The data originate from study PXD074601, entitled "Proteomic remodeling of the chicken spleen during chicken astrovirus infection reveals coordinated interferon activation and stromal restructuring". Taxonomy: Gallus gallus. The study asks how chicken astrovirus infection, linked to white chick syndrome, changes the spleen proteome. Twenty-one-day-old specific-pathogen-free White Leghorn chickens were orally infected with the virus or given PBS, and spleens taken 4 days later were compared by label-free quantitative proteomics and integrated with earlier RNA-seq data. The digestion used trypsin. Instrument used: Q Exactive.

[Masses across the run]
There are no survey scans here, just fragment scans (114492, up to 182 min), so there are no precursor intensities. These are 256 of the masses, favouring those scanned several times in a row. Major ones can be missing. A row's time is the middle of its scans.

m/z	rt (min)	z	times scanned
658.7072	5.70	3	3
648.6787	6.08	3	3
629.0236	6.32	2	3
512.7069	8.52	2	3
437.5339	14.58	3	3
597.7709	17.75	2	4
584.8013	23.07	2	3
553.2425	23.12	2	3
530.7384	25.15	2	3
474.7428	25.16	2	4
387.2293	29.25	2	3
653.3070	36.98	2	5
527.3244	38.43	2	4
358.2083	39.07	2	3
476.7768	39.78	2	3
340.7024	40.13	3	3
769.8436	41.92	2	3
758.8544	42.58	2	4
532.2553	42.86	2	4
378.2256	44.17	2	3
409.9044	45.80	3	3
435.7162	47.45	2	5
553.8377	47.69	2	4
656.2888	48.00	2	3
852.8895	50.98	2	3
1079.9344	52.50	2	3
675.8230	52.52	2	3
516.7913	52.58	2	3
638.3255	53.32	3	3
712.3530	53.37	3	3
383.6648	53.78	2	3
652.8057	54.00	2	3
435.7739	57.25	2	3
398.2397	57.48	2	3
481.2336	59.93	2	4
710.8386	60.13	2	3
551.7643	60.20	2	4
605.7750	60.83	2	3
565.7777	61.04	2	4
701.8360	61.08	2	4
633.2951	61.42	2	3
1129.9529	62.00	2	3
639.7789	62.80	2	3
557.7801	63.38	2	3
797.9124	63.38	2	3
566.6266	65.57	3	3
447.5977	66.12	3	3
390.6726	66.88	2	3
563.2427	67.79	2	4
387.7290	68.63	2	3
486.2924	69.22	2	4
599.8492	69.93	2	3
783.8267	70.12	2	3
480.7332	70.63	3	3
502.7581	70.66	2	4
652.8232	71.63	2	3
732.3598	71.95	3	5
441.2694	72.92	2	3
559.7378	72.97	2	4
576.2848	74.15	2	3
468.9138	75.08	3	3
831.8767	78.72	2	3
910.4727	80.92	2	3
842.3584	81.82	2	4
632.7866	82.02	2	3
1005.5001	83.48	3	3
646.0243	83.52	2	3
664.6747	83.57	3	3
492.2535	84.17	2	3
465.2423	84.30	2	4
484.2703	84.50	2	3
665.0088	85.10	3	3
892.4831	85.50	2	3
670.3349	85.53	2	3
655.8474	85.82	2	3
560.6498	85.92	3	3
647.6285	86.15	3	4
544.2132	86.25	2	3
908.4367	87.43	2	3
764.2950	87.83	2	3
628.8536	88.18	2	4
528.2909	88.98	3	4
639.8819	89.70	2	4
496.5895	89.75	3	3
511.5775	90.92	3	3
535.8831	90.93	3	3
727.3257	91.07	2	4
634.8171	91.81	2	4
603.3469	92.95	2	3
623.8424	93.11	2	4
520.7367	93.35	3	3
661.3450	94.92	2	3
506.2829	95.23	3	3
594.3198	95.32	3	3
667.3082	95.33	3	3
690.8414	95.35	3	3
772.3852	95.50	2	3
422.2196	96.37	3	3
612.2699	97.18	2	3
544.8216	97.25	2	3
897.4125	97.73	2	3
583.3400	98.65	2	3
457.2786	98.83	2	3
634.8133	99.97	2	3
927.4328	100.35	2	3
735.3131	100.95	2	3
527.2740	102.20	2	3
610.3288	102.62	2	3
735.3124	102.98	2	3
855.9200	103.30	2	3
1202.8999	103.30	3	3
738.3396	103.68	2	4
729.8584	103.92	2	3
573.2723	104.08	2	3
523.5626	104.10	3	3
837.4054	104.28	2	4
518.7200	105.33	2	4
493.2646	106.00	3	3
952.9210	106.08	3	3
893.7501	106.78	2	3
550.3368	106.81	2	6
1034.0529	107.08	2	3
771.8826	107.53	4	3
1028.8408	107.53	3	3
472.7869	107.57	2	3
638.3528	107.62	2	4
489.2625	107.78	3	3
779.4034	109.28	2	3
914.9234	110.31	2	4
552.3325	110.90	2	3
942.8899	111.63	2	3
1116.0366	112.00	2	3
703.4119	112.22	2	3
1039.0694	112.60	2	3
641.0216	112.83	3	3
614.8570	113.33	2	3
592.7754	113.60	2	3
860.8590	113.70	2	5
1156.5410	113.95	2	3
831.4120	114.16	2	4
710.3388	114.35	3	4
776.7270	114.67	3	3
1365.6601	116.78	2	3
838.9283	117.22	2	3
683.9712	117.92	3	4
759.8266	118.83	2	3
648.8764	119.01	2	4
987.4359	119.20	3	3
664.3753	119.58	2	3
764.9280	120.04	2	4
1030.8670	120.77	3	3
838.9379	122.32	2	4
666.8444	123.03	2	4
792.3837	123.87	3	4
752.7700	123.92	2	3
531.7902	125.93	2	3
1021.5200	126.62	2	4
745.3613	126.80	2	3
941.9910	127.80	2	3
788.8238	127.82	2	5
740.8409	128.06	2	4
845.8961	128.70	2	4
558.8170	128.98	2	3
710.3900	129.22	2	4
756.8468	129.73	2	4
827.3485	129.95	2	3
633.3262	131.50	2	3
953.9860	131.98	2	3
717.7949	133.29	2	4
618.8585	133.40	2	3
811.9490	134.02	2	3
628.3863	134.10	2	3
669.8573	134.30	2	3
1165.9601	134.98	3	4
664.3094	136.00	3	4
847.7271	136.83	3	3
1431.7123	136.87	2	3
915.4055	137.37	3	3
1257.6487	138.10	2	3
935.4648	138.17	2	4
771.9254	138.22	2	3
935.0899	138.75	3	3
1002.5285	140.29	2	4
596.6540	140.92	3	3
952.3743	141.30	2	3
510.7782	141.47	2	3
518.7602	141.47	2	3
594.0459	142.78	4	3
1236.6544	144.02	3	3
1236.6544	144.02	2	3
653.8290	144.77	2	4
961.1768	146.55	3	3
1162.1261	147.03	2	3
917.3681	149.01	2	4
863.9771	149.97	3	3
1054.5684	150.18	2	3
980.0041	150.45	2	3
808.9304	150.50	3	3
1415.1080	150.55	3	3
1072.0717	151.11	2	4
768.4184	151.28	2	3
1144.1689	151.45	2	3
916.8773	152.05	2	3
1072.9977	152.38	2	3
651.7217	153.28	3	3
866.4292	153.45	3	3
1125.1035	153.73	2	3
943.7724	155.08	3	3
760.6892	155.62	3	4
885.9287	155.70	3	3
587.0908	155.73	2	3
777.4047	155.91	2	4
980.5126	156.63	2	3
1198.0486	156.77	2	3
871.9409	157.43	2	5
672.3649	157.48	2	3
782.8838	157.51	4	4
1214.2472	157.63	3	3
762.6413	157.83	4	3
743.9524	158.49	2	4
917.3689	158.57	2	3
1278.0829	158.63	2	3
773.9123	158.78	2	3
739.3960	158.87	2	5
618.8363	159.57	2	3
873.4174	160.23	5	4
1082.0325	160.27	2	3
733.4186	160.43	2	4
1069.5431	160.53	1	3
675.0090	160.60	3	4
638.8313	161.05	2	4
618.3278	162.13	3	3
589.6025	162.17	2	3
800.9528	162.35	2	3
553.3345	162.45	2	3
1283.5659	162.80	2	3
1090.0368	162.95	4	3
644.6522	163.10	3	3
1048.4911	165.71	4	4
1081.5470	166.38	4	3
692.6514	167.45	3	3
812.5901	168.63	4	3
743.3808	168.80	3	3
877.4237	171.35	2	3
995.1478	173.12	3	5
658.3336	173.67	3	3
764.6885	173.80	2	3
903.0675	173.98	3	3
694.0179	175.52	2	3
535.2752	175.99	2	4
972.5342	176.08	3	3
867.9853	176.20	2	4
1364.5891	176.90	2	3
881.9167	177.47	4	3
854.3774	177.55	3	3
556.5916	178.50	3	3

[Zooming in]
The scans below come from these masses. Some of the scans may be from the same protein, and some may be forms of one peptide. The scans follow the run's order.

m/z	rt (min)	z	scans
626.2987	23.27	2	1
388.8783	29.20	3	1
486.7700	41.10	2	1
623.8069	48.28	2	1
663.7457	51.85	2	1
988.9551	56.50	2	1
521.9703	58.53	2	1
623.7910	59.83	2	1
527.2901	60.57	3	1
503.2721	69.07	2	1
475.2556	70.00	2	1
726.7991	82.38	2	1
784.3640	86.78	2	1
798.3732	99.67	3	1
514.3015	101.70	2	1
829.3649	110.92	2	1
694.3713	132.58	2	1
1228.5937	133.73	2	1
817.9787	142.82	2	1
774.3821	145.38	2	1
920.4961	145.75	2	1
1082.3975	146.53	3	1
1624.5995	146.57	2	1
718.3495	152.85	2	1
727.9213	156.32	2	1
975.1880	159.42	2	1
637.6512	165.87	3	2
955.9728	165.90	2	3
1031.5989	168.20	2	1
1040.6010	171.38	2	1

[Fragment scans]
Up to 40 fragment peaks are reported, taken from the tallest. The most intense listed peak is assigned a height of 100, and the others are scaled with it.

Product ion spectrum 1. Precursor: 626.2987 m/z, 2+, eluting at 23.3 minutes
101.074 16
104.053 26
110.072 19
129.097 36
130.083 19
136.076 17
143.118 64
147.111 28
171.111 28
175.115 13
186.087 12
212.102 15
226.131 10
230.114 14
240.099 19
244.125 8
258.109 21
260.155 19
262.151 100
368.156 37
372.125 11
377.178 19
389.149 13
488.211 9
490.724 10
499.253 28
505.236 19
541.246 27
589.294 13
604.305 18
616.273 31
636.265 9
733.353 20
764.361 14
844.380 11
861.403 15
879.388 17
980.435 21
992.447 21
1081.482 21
Rank 1: GLTTDKENMDK (0.99)
Fragment assignments: 147.111 [y1] | 636.265 [y5] | 764.361 [y6] | 879.388 [y7] | 980.435 [y8] | 490.724 [y8(2+)] | 1081.482 [y9] | 541.246 [y9(2+)] | 171.111 [b2] | 143.118 [a2] | 104.053 [imm. M]

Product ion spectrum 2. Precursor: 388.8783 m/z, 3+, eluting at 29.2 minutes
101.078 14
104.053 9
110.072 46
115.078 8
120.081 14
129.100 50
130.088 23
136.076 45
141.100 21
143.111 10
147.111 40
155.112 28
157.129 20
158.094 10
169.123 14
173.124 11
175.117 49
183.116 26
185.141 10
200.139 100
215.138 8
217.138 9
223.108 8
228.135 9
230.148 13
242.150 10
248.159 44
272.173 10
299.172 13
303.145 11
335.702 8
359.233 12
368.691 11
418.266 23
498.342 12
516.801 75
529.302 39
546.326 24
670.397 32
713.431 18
Rank 1: ILMAHDVHTK (0.90)
Fragment assignments: 147.111 [y1] | 248.159 [y2] | 368.691 [y6(2+)] | 130.088 [y1-17] | 230.148 [y2-18] | 104.053 [imm. M] | 110.072 [imm. H]

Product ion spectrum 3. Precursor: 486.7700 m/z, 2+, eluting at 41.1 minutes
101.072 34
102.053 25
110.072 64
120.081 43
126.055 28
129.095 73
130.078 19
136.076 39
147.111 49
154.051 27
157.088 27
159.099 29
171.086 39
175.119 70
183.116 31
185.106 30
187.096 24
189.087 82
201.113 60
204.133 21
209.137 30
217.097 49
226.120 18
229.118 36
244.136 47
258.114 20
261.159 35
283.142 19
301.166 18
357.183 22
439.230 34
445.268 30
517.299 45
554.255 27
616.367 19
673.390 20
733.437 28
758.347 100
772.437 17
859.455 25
Rank 1: LDQVAGEIK (0.70); or another sequence or form (0.30)
Fragment assignments: 147.111 [y1] | 517.299 [y5] | 616.367 [y6] | 859.455 [y8] | 229.118 [b2] | 357.183 [b3] | 101.072 [imm. Q]

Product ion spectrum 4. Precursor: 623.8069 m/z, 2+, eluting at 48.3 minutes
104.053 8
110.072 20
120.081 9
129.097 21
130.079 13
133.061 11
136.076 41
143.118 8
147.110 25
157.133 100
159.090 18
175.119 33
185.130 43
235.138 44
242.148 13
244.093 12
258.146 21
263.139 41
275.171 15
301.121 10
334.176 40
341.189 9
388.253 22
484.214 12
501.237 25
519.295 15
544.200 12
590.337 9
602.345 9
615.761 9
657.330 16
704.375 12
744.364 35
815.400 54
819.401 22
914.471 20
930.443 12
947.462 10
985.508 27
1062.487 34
Rank 1: ALDQDNAMLQK (0.99)
Fragment assignments: 147.110 [y1] | 275.171 [y2] | 388.253 [y3] | 519.295 [y4] | 590.337 [y5] | 704.375 [y6] | 819.401 [y7] | 947.462 [y8] | 1062.487 [y9] | 185.130 [b2] | 258.146 [y2-17] | 930.443 [y8-17] | 157.133 [a2] | 104.053 [imm. M]
Probably co-isolated: VYAVASGVPNDR (2+, m/z 624.32): 175.119 [y1] | 263.139 [b2] | 334.176 [b3] | 501.237 [y4] | 657.330 [y6] | 744.364 [y7] | 815.400 [y8] | 914.471 [y9] | 985.508 [y10]

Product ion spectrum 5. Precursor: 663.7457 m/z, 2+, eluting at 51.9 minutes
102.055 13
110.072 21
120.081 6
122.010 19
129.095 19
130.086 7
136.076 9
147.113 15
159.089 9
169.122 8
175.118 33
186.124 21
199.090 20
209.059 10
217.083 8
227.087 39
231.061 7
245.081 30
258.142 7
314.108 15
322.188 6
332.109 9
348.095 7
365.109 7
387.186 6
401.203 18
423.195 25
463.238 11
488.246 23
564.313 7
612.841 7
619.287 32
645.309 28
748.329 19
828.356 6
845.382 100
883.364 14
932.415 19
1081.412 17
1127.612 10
Rank 1: EDC[Methylthio]SPEMSPER selected as M+1 (0.99)
Fragment assignments: 175.118 [y1] | 488.246 [y4] | 619.287 [y5] | 748.329 [y6] | 845.382 [y7] | 423.195 [y7(2+)] | 932.415 [y8] | 1081.412 [y9] | 828.356 [y7-17] | 102.055 [a1] | 217.083 [a2]

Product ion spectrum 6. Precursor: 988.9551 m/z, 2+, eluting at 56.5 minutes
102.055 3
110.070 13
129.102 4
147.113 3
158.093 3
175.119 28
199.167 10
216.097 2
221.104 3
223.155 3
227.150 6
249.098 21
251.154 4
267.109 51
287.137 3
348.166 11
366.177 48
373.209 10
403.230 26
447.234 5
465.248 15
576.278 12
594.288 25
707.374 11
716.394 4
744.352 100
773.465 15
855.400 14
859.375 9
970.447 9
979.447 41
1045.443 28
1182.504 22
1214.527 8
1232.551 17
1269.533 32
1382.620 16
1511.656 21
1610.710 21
Rank 1: EHVVELSHGEDPEDLDR selected as M+1 (0.99)
Fragment assignments: 175.119 [y1] | 403.230 [y3] | 744.352 [y6] | 859.375 [y7] | 1045.443 [y9] | 1182.504 [y10] | 1269.533 [y11] | 1382.620 [y12] | 1511.656 [y13] | 855.400 [y15(2+)] | 267.109 [b2] | 366.177 [b3] | 465.248 [b4] | 594.288 [b5] | 707.374 [b6] | 1232.551 [b11] | 158.093 [y1-17] | 249.098 [b2-18] | 348.166 [b3-18] | 447.234 [b4-18] | 576.278 [b5-18] | 102.055 [a1] | 979.447 [precursor-18(2+)] | 110.070 [imm. H]

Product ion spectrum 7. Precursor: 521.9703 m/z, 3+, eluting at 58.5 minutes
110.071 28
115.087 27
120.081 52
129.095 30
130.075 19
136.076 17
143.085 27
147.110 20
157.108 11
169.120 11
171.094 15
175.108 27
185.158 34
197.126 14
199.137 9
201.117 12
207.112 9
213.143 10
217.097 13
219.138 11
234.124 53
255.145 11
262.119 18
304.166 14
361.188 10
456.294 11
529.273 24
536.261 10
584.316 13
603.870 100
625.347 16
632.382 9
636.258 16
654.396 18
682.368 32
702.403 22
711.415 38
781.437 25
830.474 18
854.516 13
Rank 1: AANTPVRPTTVALPR (0.90)
Fragment assignments: 456.294 [y4] | 854.516 [y8] | 603.870 [y11(2+)] | 654.396 [y12(2+)] | 711.415 [y13(2+)] | 157.108 [y1-18] | 255.145 [y2-17] | 702.403 [y13-18(2+)] | 115.087 [a2]
Probably co-isolated: NFVGPPHFK (2+, m/z 521.78): 262.119 [b2] | 361.188 [b3] | 625.347 [y5] | 682.368 [y6] | 781.437 [y7]

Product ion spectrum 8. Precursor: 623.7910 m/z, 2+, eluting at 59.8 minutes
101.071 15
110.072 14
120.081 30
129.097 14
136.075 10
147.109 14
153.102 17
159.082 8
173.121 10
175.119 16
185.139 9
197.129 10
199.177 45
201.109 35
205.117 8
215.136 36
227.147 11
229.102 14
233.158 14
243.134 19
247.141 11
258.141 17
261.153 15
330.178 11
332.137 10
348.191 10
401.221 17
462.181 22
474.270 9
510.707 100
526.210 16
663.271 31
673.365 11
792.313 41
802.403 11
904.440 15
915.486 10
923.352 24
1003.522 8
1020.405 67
Rank 1: LIPMEHC[Methylthio]TTR (0.99)
Fragment assignments: 175.119 [y1] | 526.210 [y4] | 663.271 [y5] | 332.137 [y5(2+)] | 792.313 [y6] | 923.352 [y7] | 462.181 [y7(2+)] | 1020.405 [y8] | 510.707 [y8(2+)] | 199.177 [a2] | 229.102 [PM internal] | 110.072 [imm. H]

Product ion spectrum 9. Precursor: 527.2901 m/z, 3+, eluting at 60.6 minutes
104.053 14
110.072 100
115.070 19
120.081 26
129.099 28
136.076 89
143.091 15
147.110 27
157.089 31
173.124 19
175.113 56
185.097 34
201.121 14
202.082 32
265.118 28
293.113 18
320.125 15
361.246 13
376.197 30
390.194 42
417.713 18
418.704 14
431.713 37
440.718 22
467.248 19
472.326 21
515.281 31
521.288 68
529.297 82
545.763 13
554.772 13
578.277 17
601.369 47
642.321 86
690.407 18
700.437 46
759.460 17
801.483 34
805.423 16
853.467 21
Rank 1: RLEAGDHTVELLAR (0.90)
Fragment assignments: 472.326 [y4] | 601.369 [y5] | 700.437 [y6] | 801.483 [y7] | 642.321 [b6] | 390.194 [b7(2+)] | 440.718 [b8(2+)] | 554.772 [b10(2+)] | 115.070 [y2-17(2+)] | 431.713 [b8-18(2+)] | 545.763 [b10-18(2+)] | 521.288 [precursor-18(3+)] | 110.072 [imm. H]

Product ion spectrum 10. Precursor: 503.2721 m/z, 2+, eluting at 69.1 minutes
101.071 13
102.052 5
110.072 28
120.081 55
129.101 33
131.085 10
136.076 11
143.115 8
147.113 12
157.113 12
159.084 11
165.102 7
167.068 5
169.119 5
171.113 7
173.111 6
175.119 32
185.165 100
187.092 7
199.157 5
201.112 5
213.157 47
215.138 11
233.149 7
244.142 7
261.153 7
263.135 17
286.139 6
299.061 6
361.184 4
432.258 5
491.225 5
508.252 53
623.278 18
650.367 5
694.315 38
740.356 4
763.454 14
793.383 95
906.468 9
Rank 1: VIVADFGER (0.99)
Fragment assignments: 175.119 [y1] | 361.184 [y3] | 508.252 [y4] | 623.278 [y5] | 694.315 [y6] | 793.383 [y7] | 906.468 [y8] | 213.157 [b2] | 491.225 [y4-17] | 185.165 [a2] | 171.113 [VA internal] | 286.139 [VAD internal] | 120.081 [imm. F]

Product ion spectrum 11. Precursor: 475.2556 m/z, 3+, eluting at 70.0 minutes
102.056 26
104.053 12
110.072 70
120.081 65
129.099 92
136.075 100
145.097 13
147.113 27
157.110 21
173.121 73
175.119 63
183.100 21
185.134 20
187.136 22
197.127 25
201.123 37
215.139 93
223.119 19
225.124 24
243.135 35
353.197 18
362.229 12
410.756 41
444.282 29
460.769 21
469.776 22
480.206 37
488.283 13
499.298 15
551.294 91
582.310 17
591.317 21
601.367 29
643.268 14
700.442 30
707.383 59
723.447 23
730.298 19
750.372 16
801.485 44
Relative to scan 9, the neutral mass is about 156.10 Da lighter. The peaks in common include scan 9's y5, y6 and y7.
Rank 1: LEAGDHTVELLAR (0.98)
Fragment assignments: 175.119 [y1] | 601.367 [y5] | 700.442 [y6] | 801.485 [y7] | 469.776 [y8(2+)] | 591.317 [y11(2+)] | 243.135 [b2] | 157.110 [y1-18] | 460.769 [y8-18(2+)] | 582.310 [y11-18(2+)] | 225.124 [b2-18] | 215.139 [a2] | 102.056 [imm. E] | 110.072 [imm. H]

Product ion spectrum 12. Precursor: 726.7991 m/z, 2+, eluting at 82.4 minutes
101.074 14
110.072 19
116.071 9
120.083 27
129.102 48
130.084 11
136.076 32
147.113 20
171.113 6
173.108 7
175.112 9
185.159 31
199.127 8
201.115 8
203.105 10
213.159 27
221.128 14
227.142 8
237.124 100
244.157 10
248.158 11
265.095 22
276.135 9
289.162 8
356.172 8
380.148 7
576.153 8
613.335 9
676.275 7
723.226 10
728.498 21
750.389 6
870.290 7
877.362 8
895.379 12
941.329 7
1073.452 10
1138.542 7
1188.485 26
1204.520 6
Rank 1: TYDSSC[Methylthio]HFFATK (0.99)
Fragment assignments: 147.113 [y1] | 248.158 [y2] | 613.335 [y5] | 750.389 [y6] | 1073.452 [y9] | 1188.485 [y10] | 676.275 [y11(2+)] | 380.148 [b3] | 129.102 [y1-18] | 130.084 [y1-17] | 237.124 [a2] | 110.072 [imm. H] | 120.083 [imm. F] | 136.076 [imm. Y]

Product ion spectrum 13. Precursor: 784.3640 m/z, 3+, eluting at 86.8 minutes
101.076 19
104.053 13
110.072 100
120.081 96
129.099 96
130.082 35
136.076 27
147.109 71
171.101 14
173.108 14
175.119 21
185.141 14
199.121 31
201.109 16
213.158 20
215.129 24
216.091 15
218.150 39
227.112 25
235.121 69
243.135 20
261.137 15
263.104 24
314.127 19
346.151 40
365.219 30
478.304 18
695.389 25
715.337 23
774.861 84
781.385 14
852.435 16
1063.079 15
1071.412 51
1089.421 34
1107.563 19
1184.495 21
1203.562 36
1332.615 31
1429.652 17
Rank 1: unassigned

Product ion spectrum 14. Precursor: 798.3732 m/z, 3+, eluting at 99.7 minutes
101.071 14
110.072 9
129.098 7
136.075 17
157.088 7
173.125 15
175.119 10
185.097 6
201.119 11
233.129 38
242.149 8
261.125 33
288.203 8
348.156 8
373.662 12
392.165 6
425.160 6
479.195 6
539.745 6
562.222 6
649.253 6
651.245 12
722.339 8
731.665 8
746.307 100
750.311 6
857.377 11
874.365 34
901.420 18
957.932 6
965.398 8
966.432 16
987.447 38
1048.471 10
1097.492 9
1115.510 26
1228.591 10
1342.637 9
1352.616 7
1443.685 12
Rank 1: ISPYMSGDVTNLQLQPSHC[Methylthio]TR (0.99)
Fragment assignments: 175.119 [y1] | 425.160 [y3] | 562.222 [y4] | 649.253 [y5] | 746.307 [y6] | 373.662 [y6(2+)] | 874.365 [y7] | 987.447 [y8] | 1115.510 [y9] | 1228.591 [y10] | 1342.637 [y11] | 1443.685 [y12] | 722.339 [y12(2+)] | 901.420 [y16(2+)] | 1048.471 [y18(2+)] | 731.665 [y19(3+)] | 1097.492 [y9-18] | 957.932 [y17-18(2+)] | 233.129 [PY-28 internal] | 242.149 [LQ internal] | 261.125 [PY internal] | 348.156 [SPY internal] | 392.165 [PYM internal] | 479.195 [SPYM internal] | 651.245 [PYMSGD internal] | 101.071 [imm. Q] | 110.072 [imm. H] | 136.075 [imm. Y]

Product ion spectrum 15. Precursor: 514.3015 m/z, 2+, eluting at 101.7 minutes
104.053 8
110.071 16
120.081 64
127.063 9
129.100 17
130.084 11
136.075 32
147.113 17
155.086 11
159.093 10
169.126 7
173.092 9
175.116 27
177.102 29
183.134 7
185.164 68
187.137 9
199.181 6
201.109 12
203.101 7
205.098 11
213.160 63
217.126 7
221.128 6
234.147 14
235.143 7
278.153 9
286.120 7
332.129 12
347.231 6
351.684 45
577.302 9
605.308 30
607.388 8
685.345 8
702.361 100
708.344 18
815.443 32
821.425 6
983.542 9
Rank 1: LVLPGMLER (0.99)
Fragment assignments: 175.116 [y1] | 605.308 [y5] | 702.361 [y6] | 351.684 [y6(2+)] | 815.443 [y7] | 213.160 [b2] | 185.164 [a2] | 286.120 [PGM internal] | 104.053 [imm. M]

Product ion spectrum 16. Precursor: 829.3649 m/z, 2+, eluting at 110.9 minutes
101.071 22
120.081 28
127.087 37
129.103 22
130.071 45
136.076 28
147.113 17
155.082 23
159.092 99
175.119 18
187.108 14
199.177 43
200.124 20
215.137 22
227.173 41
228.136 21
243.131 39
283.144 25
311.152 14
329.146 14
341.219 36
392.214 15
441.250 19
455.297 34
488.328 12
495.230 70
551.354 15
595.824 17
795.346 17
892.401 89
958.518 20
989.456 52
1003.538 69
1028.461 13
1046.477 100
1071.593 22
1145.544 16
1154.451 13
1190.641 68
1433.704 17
Rank 1: no reliable match

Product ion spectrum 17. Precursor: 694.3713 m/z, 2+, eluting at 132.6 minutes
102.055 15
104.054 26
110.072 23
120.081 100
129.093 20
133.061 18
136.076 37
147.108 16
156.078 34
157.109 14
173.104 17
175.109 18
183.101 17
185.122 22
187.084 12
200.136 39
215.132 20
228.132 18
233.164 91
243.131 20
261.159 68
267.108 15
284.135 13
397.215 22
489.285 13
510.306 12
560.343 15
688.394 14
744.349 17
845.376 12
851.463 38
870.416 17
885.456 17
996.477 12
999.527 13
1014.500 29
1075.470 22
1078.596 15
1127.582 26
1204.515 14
Rank 1: unknown

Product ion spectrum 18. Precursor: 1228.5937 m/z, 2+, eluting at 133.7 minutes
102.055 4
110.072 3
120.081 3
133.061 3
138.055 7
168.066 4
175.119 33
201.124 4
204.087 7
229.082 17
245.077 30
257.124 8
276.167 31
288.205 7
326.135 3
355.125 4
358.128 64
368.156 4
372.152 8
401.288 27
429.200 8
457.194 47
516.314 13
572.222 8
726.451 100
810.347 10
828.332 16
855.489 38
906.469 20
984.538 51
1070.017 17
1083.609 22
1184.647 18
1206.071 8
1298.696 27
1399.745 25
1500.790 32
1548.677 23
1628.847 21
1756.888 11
Rank 1: [Acetyl]-ADEVDQQQTTNTVEEPLDLIR (0.99)
Fragment assignments: 175.119 [y1] | 288.205 [y2] | 401.288 [y3] | 516.314 [y4] | 726.451 [y6] | 855.489 [y7] | 984.538 [y8] | 1083.609 [y9] | 1184.647 [y10] | 1298.696 [y11] | 1399.745 [y12] | 1500.790 [y13] | 1628.847 [y14] | 229.082 [b2] | 358.128 [b3] | 457.194 [b4] | 572.222 [b5] | 828.332 [b7] | 429.200 [a4] | 201.124 [TV internal] | 245.077 [DE internal] | 257.124 [QQ internal] | 372.152 [DQQ internal] | 102.055 [imm. E]

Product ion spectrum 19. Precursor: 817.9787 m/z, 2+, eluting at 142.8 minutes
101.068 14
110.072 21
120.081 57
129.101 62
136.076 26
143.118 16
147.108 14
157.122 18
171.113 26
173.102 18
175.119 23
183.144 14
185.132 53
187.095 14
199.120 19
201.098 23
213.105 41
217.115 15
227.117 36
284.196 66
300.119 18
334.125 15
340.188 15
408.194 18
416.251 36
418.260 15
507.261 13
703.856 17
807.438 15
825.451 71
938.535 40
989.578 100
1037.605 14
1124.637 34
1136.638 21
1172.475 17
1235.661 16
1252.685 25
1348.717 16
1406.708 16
Rank 1: GIIVQSVLPFYVATK (0.99)
Fragment assignments: 825.451 [y7] | 938.535 [y8] | 1037.605 [y9] | 1124.637 [y10] | 1252.685 [y11] | 171.113 [b2] | 284.196 [b3] | 129.101 [y1-18] | 807.438 [y7-18] | 1235.661 [y11-17] | 143.118 [a2] | 408.194 [PFY internal] | 507.261 [PFYV internal] | 120.081 [imm. F] | 136.076 [imm. Y]

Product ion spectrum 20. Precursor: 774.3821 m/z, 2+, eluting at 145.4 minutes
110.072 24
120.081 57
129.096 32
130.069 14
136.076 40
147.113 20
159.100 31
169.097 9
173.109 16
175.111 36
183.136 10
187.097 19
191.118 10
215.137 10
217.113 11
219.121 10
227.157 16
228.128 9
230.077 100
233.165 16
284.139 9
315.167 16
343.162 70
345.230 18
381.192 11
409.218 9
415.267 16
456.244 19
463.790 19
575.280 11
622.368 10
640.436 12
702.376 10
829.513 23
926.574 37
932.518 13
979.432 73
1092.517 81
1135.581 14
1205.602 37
Rank 1: DNLLLC[Methylthio]QEIDAVR (0.99)
Fragment assignments: 702.376 [y6] | 979.432 [y8] | 1092.517 [y9] | 1205.602 [y10] | 230.077 [b2] | 343.162 [b3] | 456.244 [b4] | 315.167 [a3]

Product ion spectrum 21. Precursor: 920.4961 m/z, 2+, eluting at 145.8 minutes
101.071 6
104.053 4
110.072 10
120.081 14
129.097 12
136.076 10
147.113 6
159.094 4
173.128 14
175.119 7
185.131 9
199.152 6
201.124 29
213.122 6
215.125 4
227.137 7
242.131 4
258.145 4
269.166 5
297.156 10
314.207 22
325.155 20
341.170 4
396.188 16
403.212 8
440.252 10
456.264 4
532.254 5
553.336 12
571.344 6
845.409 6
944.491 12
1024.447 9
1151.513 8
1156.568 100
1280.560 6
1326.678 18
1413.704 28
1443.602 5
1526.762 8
Rank 1: TVLLSGIPDVLAEEPMR (0.99)
Fragment assignments: 175.119 [y1] | 403.212 [y3] | 532.254 [y4] | 944.491 [y8] | 1156.568 [y10] | 1326.678 [y12] | 1413.704 [y13] | 201.124 [b2] | 314.207 [b3] | 571.344 [b6] | 553.336 [b6-18] | 173.128 [a2] | 258.145 [LSG internal] | 104.053 [imm. M]

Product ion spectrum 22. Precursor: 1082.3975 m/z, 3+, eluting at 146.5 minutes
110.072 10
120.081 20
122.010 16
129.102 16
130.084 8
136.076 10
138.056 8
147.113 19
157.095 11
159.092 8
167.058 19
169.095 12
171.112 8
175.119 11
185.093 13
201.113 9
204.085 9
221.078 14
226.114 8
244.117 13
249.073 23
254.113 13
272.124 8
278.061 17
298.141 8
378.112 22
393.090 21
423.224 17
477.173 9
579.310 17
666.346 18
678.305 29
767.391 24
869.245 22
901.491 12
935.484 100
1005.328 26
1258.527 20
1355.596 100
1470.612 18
Rank 1: VC[Methylthio]EVDDNNSPMC[Methylthio]VC[Methylthio]QDPSSC[Methylthio]PATSGVFEK (0.90)
Fragment assignments: 147.113 [y1] | 423.224 [y3] | 579.310 [y5] | 666.346 [y6] | 767.391 [y7] | 935.484 [y9] | 1258.527 [y12] | 1355.596 [y13] | 678.305 [y13(2+)] | 1470.612 [y14] | 249.073 [b2] | 378.112 [b3] | 129.102 [y1-18] | 1005.328 [b9-17] | 221.078 [a2] | 169.095 [PA internal] | 185.093 [SP internal] | 254.113 [PSS-18 internal] | 272.124 [PSS internal] | 278.061 [C[Methylthio]Q internal] | 393.090 [C[Methylthio]QD internal] | 120.081 [imm. F]

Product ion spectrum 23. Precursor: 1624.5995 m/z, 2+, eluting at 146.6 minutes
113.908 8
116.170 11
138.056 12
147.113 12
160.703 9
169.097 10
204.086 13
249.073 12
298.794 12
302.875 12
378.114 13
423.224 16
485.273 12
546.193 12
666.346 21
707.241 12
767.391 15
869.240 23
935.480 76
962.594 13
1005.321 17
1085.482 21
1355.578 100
Rank 1: VC[Methylthio]EVDDNNSPMC[Methylthio]VC[Methylthio]QDPSSC[Methylthio]PATSGVFEK selected as M+3 (0.75); or VC[Methylthio]EVDDN[Deamidated]NSPMC[Methylthio]VC[Methylthio]QDPSSC[Methylthio]PATSGVFEK selected as M+2 (0.05); or VC[Methylthio]EVDDNN[Deamidated]SPMC[Methylthio]VC[Methylthio]QDPSSC[Methylthio]PATSGVFEK selected as M+2 (0.05)
The 1 Da shift has two readings: isotope or deamidation.
Fragment assignments, assuming the first: 147.113 [y1] | 423.224 [y3] | 666.346 [y6] | 767.391 [y7] | 935.480 [y9] | 1355.578 [y13] | 249.073 [b2] | 378.114 [b3] | 707.241 [b6] | 1005.321 [b9-17] | 169.097 [PA internal]

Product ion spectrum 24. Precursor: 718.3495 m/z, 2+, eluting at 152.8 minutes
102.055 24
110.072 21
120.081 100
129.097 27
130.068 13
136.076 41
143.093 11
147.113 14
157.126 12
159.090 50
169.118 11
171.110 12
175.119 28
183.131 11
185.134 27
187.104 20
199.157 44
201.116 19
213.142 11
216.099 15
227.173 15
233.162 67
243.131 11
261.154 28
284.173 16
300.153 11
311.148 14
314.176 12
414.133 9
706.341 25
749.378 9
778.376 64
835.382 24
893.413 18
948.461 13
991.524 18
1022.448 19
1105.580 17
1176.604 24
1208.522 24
Rank 1: ILWEDPMMMLR selected as M+1 (0.99)
Fragment assignments: 175.119 [y1] | 778.376 [y6] | 893.413 [y7] | 1022.448 [y8] | 1208.522 [y9] | 227.173 [b2] | 102.055 [imm. E] | 159.090 [imm. W]

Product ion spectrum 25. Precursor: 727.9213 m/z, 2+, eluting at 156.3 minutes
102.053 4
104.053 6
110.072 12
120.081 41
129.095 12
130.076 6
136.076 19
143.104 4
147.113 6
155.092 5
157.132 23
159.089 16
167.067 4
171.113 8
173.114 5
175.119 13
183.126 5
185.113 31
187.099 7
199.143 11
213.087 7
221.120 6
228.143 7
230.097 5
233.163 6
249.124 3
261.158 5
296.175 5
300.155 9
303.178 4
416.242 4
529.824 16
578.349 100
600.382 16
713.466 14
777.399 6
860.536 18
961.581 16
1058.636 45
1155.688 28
Rank 1: ALDPPTFLALLQR (0.99)
Fragment assignments: 175.119 [y1] | 303.178 [y2] | 600.382 [y5] | 713.466 [y6] | 860.536 [y7] | 961.581 [y8] | 1058.636 [y9] | 529.824 [y9(2+)] | 1155.688 [y10] | 578.349 [y10(2+)] | 300.155 [b3] | 157.132 [a2] | 213.087 [DP internal] | 233.163 [FL-28 internal] | 249.124 [TF internal] | 261.158 [FL internal] | 120.081 [imm. F]

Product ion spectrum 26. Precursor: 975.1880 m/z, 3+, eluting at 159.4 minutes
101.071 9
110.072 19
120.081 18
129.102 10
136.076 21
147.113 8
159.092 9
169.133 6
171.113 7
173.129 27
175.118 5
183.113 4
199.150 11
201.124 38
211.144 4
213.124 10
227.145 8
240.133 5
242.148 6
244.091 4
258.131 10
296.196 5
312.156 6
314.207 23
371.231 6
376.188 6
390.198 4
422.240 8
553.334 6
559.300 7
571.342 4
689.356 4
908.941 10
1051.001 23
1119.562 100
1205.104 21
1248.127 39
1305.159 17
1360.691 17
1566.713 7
Rank 1: TVLLSGIPDVLAEEPMRDALEIHFQK selected as M+2 (0.90)
Fragment assignments: 147.113 [y1] | 422.240 [y3] | 559.300 [y4] | 1119.562 [y19(2+)] | 1248.127 [y22(2+)] | 201.124 [b2] | 314.207 [b3] | 571.342 [b6] | 129.102 [y1-18] | 183.113 [b2-18] | 296.196 [b3-18] | 553.334 [b6-18] | 173.129 [a2] | 171.113 [GI internal] | 211.144 [IP internal] | 312.156 [PDV internal] | 371.231 [LLSG internal] | 101.071 [imm. Q] | 110.072 [imm. H] | 120.081 [imm. F]

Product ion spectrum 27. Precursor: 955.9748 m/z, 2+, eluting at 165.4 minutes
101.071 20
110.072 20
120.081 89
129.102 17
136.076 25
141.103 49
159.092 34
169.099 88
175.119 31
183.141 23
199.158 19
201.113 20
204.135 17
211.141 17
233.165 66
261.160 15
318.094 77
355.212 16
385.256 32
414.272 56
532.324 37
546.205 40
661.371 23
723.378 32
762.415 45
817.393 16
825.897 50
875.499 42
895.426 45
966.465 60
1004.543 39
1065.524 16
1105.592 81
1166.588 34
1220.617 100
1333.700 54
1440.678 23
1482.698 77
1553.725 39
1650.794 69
Rank 1: FIPAC[Methylthio]LDTELTEFPLR (0.99)
Fragment assignments: 175.119 [y1] | 385.256 [y3] | 532.324 [y4] | 661.371 [y5] | 762.415 [y6] | 875.499 [y7] | 1004.543 [y8] | 1105.592 [y9] | 1220.617 [y10] | 1333.700 [y11] | 1482.698 [y12] | 1553.725 [y13] | 1650.794 [y14] | 825.897 [y14(2+)] | 261.160 [b2] | 233.165 [a2] | 141.103 [PA-28 internal] | 169.099 [PA internal] | 318.094 [PAC[Methylthio] internal] | 546.205 [PAC[Methylthio]LD internal] | 120.081 [imm. F]

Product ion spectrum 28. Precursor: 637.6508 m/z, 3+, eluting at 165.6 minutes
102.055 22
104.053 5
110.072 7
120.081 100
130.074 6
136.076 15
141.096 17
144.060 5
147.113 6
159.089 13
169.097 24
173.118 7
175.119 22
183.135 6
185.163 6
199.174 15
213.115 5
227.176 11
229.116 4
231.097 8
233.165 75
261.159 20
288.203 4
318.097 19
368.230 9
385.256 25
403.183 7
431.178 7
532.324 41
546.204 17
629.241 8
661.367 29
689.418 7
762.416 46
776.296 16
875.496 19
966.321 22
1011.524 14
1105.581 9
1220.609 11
The same neutral mass as scan 27, in a different charge state and at about the same time. Shared peaks include scan 27's y1, y3, y4, y5, y6, y7, y9 and y10.
Rank 1: FIPAC[Methylthio]LDTELTEFPLR (0.99)
Fragment assignments: 175.119 [y1] | 288.203 [y2] | 385.256 [y3] | 532.324 [y4] | 661.367 [y5] | 762.416 [y6] | 875.496 [y7] | 1105.581 [y9] | 1220.609 [y10] | 261.159 [b2] | 368.230 [y3-17] | 233.165 [a2] | 169.097 [PA internal] | 231.097 [TE internal] | 318.097 [PAC[Methylthio] internal] | 431.178 [IPAC[Methylthio] internal] | 546.204 [PAC[Methylthio]LD internal] | 102.055 [imm. E] | 120.081 [imm. F]

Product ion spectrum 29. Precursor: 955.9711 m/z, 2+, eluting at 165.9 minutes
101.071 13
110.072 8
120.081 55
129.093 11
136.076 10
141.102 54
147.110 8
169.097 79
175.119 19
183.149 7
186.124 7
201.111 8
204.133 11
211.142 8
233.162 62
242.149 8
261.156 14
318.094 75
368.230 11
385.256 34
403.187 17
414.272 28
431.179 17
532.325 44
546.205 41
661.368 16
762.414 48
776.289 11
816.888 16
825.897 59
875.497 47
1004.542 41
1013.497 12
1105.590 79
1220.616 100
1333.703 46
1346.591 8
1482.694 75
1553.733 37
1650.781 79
Same neutral mass as scan 28, at another charge and at about the same time. Shared peaks include that scan's y1, y3, y4, y5, y6, y7, y9 and y10.
Rank 1: FIPAC[Methylthio]LDTELTEFPLR (0.99)
Fragment assignments: 175.119 [y1] | 385.256 [y3] | 532.325 [y4] | 661.368 [y5] | 762.414 [y6] | 875.497 [y7] | 1004.542 [y8] | 1105.590 [y9] | 1220.616 [y10] | 1333.703 [y11] | 1482.694 [y12] | 1553.733 [y13] | 1650.781 [y14] | 825.897 [y14(2+)] | 368.230 [y3-17] | 816.888 [y14-18(2+)] | 233.162 [a2] | 141.102 [PA-28 internal] | 169.097 [PA internal] | 183.149 [IP-28 internal] | 211.142 [IP internal] | 318.094 [PAC[Methylthio] internal] | 431.179 [IPAC[Methylthio] internal] | 546.205 [PAC[Methylthio]LD internal] | 120.081 [imm. F]

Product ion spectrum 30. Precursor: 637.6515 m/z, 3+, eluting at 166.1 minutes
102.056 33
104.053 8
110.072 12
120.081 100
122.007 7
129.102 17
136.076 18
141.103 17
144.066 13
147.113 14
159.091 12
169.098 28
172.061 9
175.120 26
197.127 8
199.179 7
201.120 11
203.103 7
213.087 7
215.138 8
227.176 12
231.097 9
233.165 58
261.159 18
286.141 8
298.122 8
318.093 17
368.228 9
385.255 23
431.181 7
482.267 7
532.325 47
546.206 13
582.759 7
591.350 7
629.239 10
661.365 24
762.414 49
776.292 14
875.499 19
Same precursor as scan 28. Recurring here: that scan's b2, y1, y3, y4, y5, y6 and y7.
Rank 1: FIPAC[Methylthio]LDTELTEFPLR (0.90)
Fragment assignments: 175.120 [y1] | 385.255 [y3] | 532.325 [y4] | 661.365 [y5] | 762.414 [y6] | 875.499 [y7] | 261.159 [b2] | 368.228 [y3-17] | 233.165 [a2] | 141.103 [PA-28 internal] | 169.098 [PA internal] | 197.127 [LT-18 internal] | 203.103 [TE-28 internal] | 213.087 [TE-18 internal] | 215.138 [LT internal] | 231.097 [TE internal] | 318.093 [PAC[Methylthio] internal] | 431.181 [IPAC[Methylthio] internal] | 546.206 [PAC[Methylthio]LD internal] | 102.056 [imm. E] | 120.081 [imm. F]

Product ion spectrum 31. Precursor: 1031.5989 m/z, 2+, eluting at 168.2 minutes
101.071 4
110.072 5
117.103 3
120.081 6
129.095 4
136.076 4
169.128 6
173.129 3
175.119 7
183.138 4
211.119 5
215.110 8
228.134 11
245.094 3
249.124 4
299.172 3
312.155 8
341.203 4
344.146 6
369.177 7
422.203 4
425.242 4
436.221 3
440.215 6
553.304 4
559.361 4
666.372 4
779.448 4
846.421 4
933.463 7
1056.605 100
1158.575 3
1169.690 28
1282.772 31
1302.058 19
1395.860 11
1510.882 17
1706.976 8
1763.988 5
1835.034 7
Rank 1: VQAGPVDILLPSALEIGLTR (0.99)
Fragment assignments: 175.119 [y1] | 559.361 [y5] | 1056.605 [y10] | 1169.690 [y11] | 1282.772 [y12] | 1395.860 [y13] | 1510.882 [y14] | 228.134 [b2] | 299.172 [b3] | 436.221 [b5-17] | 312.155 [PVD internal] | 369.177 [GPVD internal] | 425.242 [PVDI internal] | 101.071 [imm. Q]

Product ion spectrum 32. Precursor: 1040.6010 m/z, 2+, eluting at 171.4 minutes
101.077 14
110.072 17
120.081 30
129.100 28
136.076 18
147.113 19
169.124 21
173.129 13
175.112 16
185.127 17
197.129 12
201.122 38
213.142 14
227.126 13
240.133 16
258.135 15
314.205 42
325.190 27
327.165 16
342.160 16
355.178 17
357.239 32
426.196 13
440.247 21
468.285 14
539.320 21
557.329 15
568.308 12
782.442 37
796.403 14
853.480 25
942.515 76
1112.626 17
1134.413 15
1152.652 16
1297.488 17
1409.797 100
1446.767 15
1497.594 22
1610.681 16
Rank 1: SILVSGLPSLGIPEDILLDK selected as M+1 (0.90)
Fragment assignments: 147.113 [y1] | 942.515 [y8] | 1112.626 [y10] | 1409.797 [y13] | 201.122 [b2] | 314.205 [b3] | 557.329 [b6] | 539.320 [b6-18] | 173.129 [a2] | 468.285 [PSLGI internal]

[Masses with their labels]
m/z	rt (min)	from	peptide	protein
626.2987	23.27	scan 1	GLTTDKENMDK	IFI35
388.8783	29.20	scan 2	ILMAHDVHTK	PTER
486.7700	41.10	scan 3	LDQVAGEIK (uncertain)	HSD17B12, if the peptide is right
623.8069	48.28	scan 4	ALDQDNAMLQK	IFI35
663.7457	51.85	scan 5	EDC[Methylthio]SPEMSPER selected as M+1	IFI35
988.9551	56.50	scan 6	EHVVELSHGEDPEDLDR selected as M+1	IFI35
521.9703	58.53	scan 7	AANTPVRPTTVALPR	SERPING1
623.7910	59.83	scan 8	LIPMEHC[Methylthio]TTR	SPARC
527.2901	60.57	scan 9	RLEAGDHTVELLAR	SPARC
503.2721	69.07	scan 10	VIVADFGER	HSD17B12
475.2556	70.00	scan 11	LEAGDHTVELLAR	SPARC
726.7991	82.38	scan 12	TYDSSC[Methylthio]HFFATK	SPARC
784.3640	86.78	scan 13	unknown	-
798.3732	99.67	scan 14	ISPYMSGDVTNLQLQPSHC[Methylthio]TR	IFI35
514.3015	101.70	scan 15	LVLPGMLER	HSD17B12
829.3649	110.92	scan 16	unknown	-
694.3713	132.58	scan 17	unknown	-
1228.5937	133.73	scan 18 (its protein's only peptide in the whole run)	[Acetyl]-ADEVDQQQTTNTVEEPLDLIR	LSM3 (rests on one peptide)
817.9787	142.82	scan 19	GIIVQSVLPFYVATK	HSD17B12
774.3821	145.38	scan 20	DNLLLC[Methylthio]QEIDAVR	PTER
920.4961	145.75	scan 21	TVLLSGIPDVLAEEPMR	IFI35
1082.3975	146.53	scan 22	VC[Methylthio]EVDDNNSPMC[Methylthio]VC[Methylthio]QDPSSC[Methylthio]PATSGVFEK	a variant or close relative of SPARC
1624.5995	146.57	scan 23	VC[Methylthio]EVDDNNSPMC[Methylthio]VC[Methylthio]QDPSSC[Methylthio]PATSGVFEK selected as M+3 (uncertain)	a variant or close relative of SPARC
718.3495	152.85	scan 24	ILWEDPMMMLR selected as M+1	IFI35
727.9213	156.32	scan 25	ALDPPTFLALLQR	SERPING1
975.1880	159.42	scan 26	TVLLSGIPDVLAEEPMRDALEIHFQK selected as M+2	IFI35
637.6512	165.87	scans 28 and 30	FIPAC[Methylthio]LDTELTEFPLR	SPARC
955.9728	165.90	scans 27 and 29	FIPAC[Methylthio]LDTELTEFPLR	SPARC
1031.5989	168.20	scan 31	VQAGPVDILLPSALEIGLTR	IFI35
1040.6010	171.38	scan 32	SILVSGLPSLGIPEDILLDK selected as M+1	IFI35

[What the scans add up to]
- Scans 1, 4, 5, 6, 14, 21, 24, 26, 31 and 32: 10 peptides of Interferon induced protein 35 (IFI35, A0A8V0ZNC1). These scans cover residues 18-28, 42-52, 119-129, 140-150, 184-200, 205-224, 228-247 and 306-352 of its 383 residues.
- Scans 2 and 20: 2 peptides of N-acetyltaurine hydrolase (PTER, A0A8V0XHV6). These scans cover residues 69-81 and 293-302 of its 349 residues.
- Scans 7 and 25: 2 peptides of Serpin family G member 1 (SERPING1, A0A8V1A5Q4). These scans cover residues 393-420 of its 519 residues.
- Scans 8, 9, 11, 12, 22, 23, 27, 28, 29 and 30: 6 peptides of SPARC (SPARC, P36377) or of its close relatives.
- Scans 10, 15 and 19: 3 peptides of 3-ketoacyl-CoA reductase (HSD17B12, A0A8V0ZBE0). These scans cover residues 83-91, 151-159 and 204-218 of its 292 residues. Scan 3 may belong here too.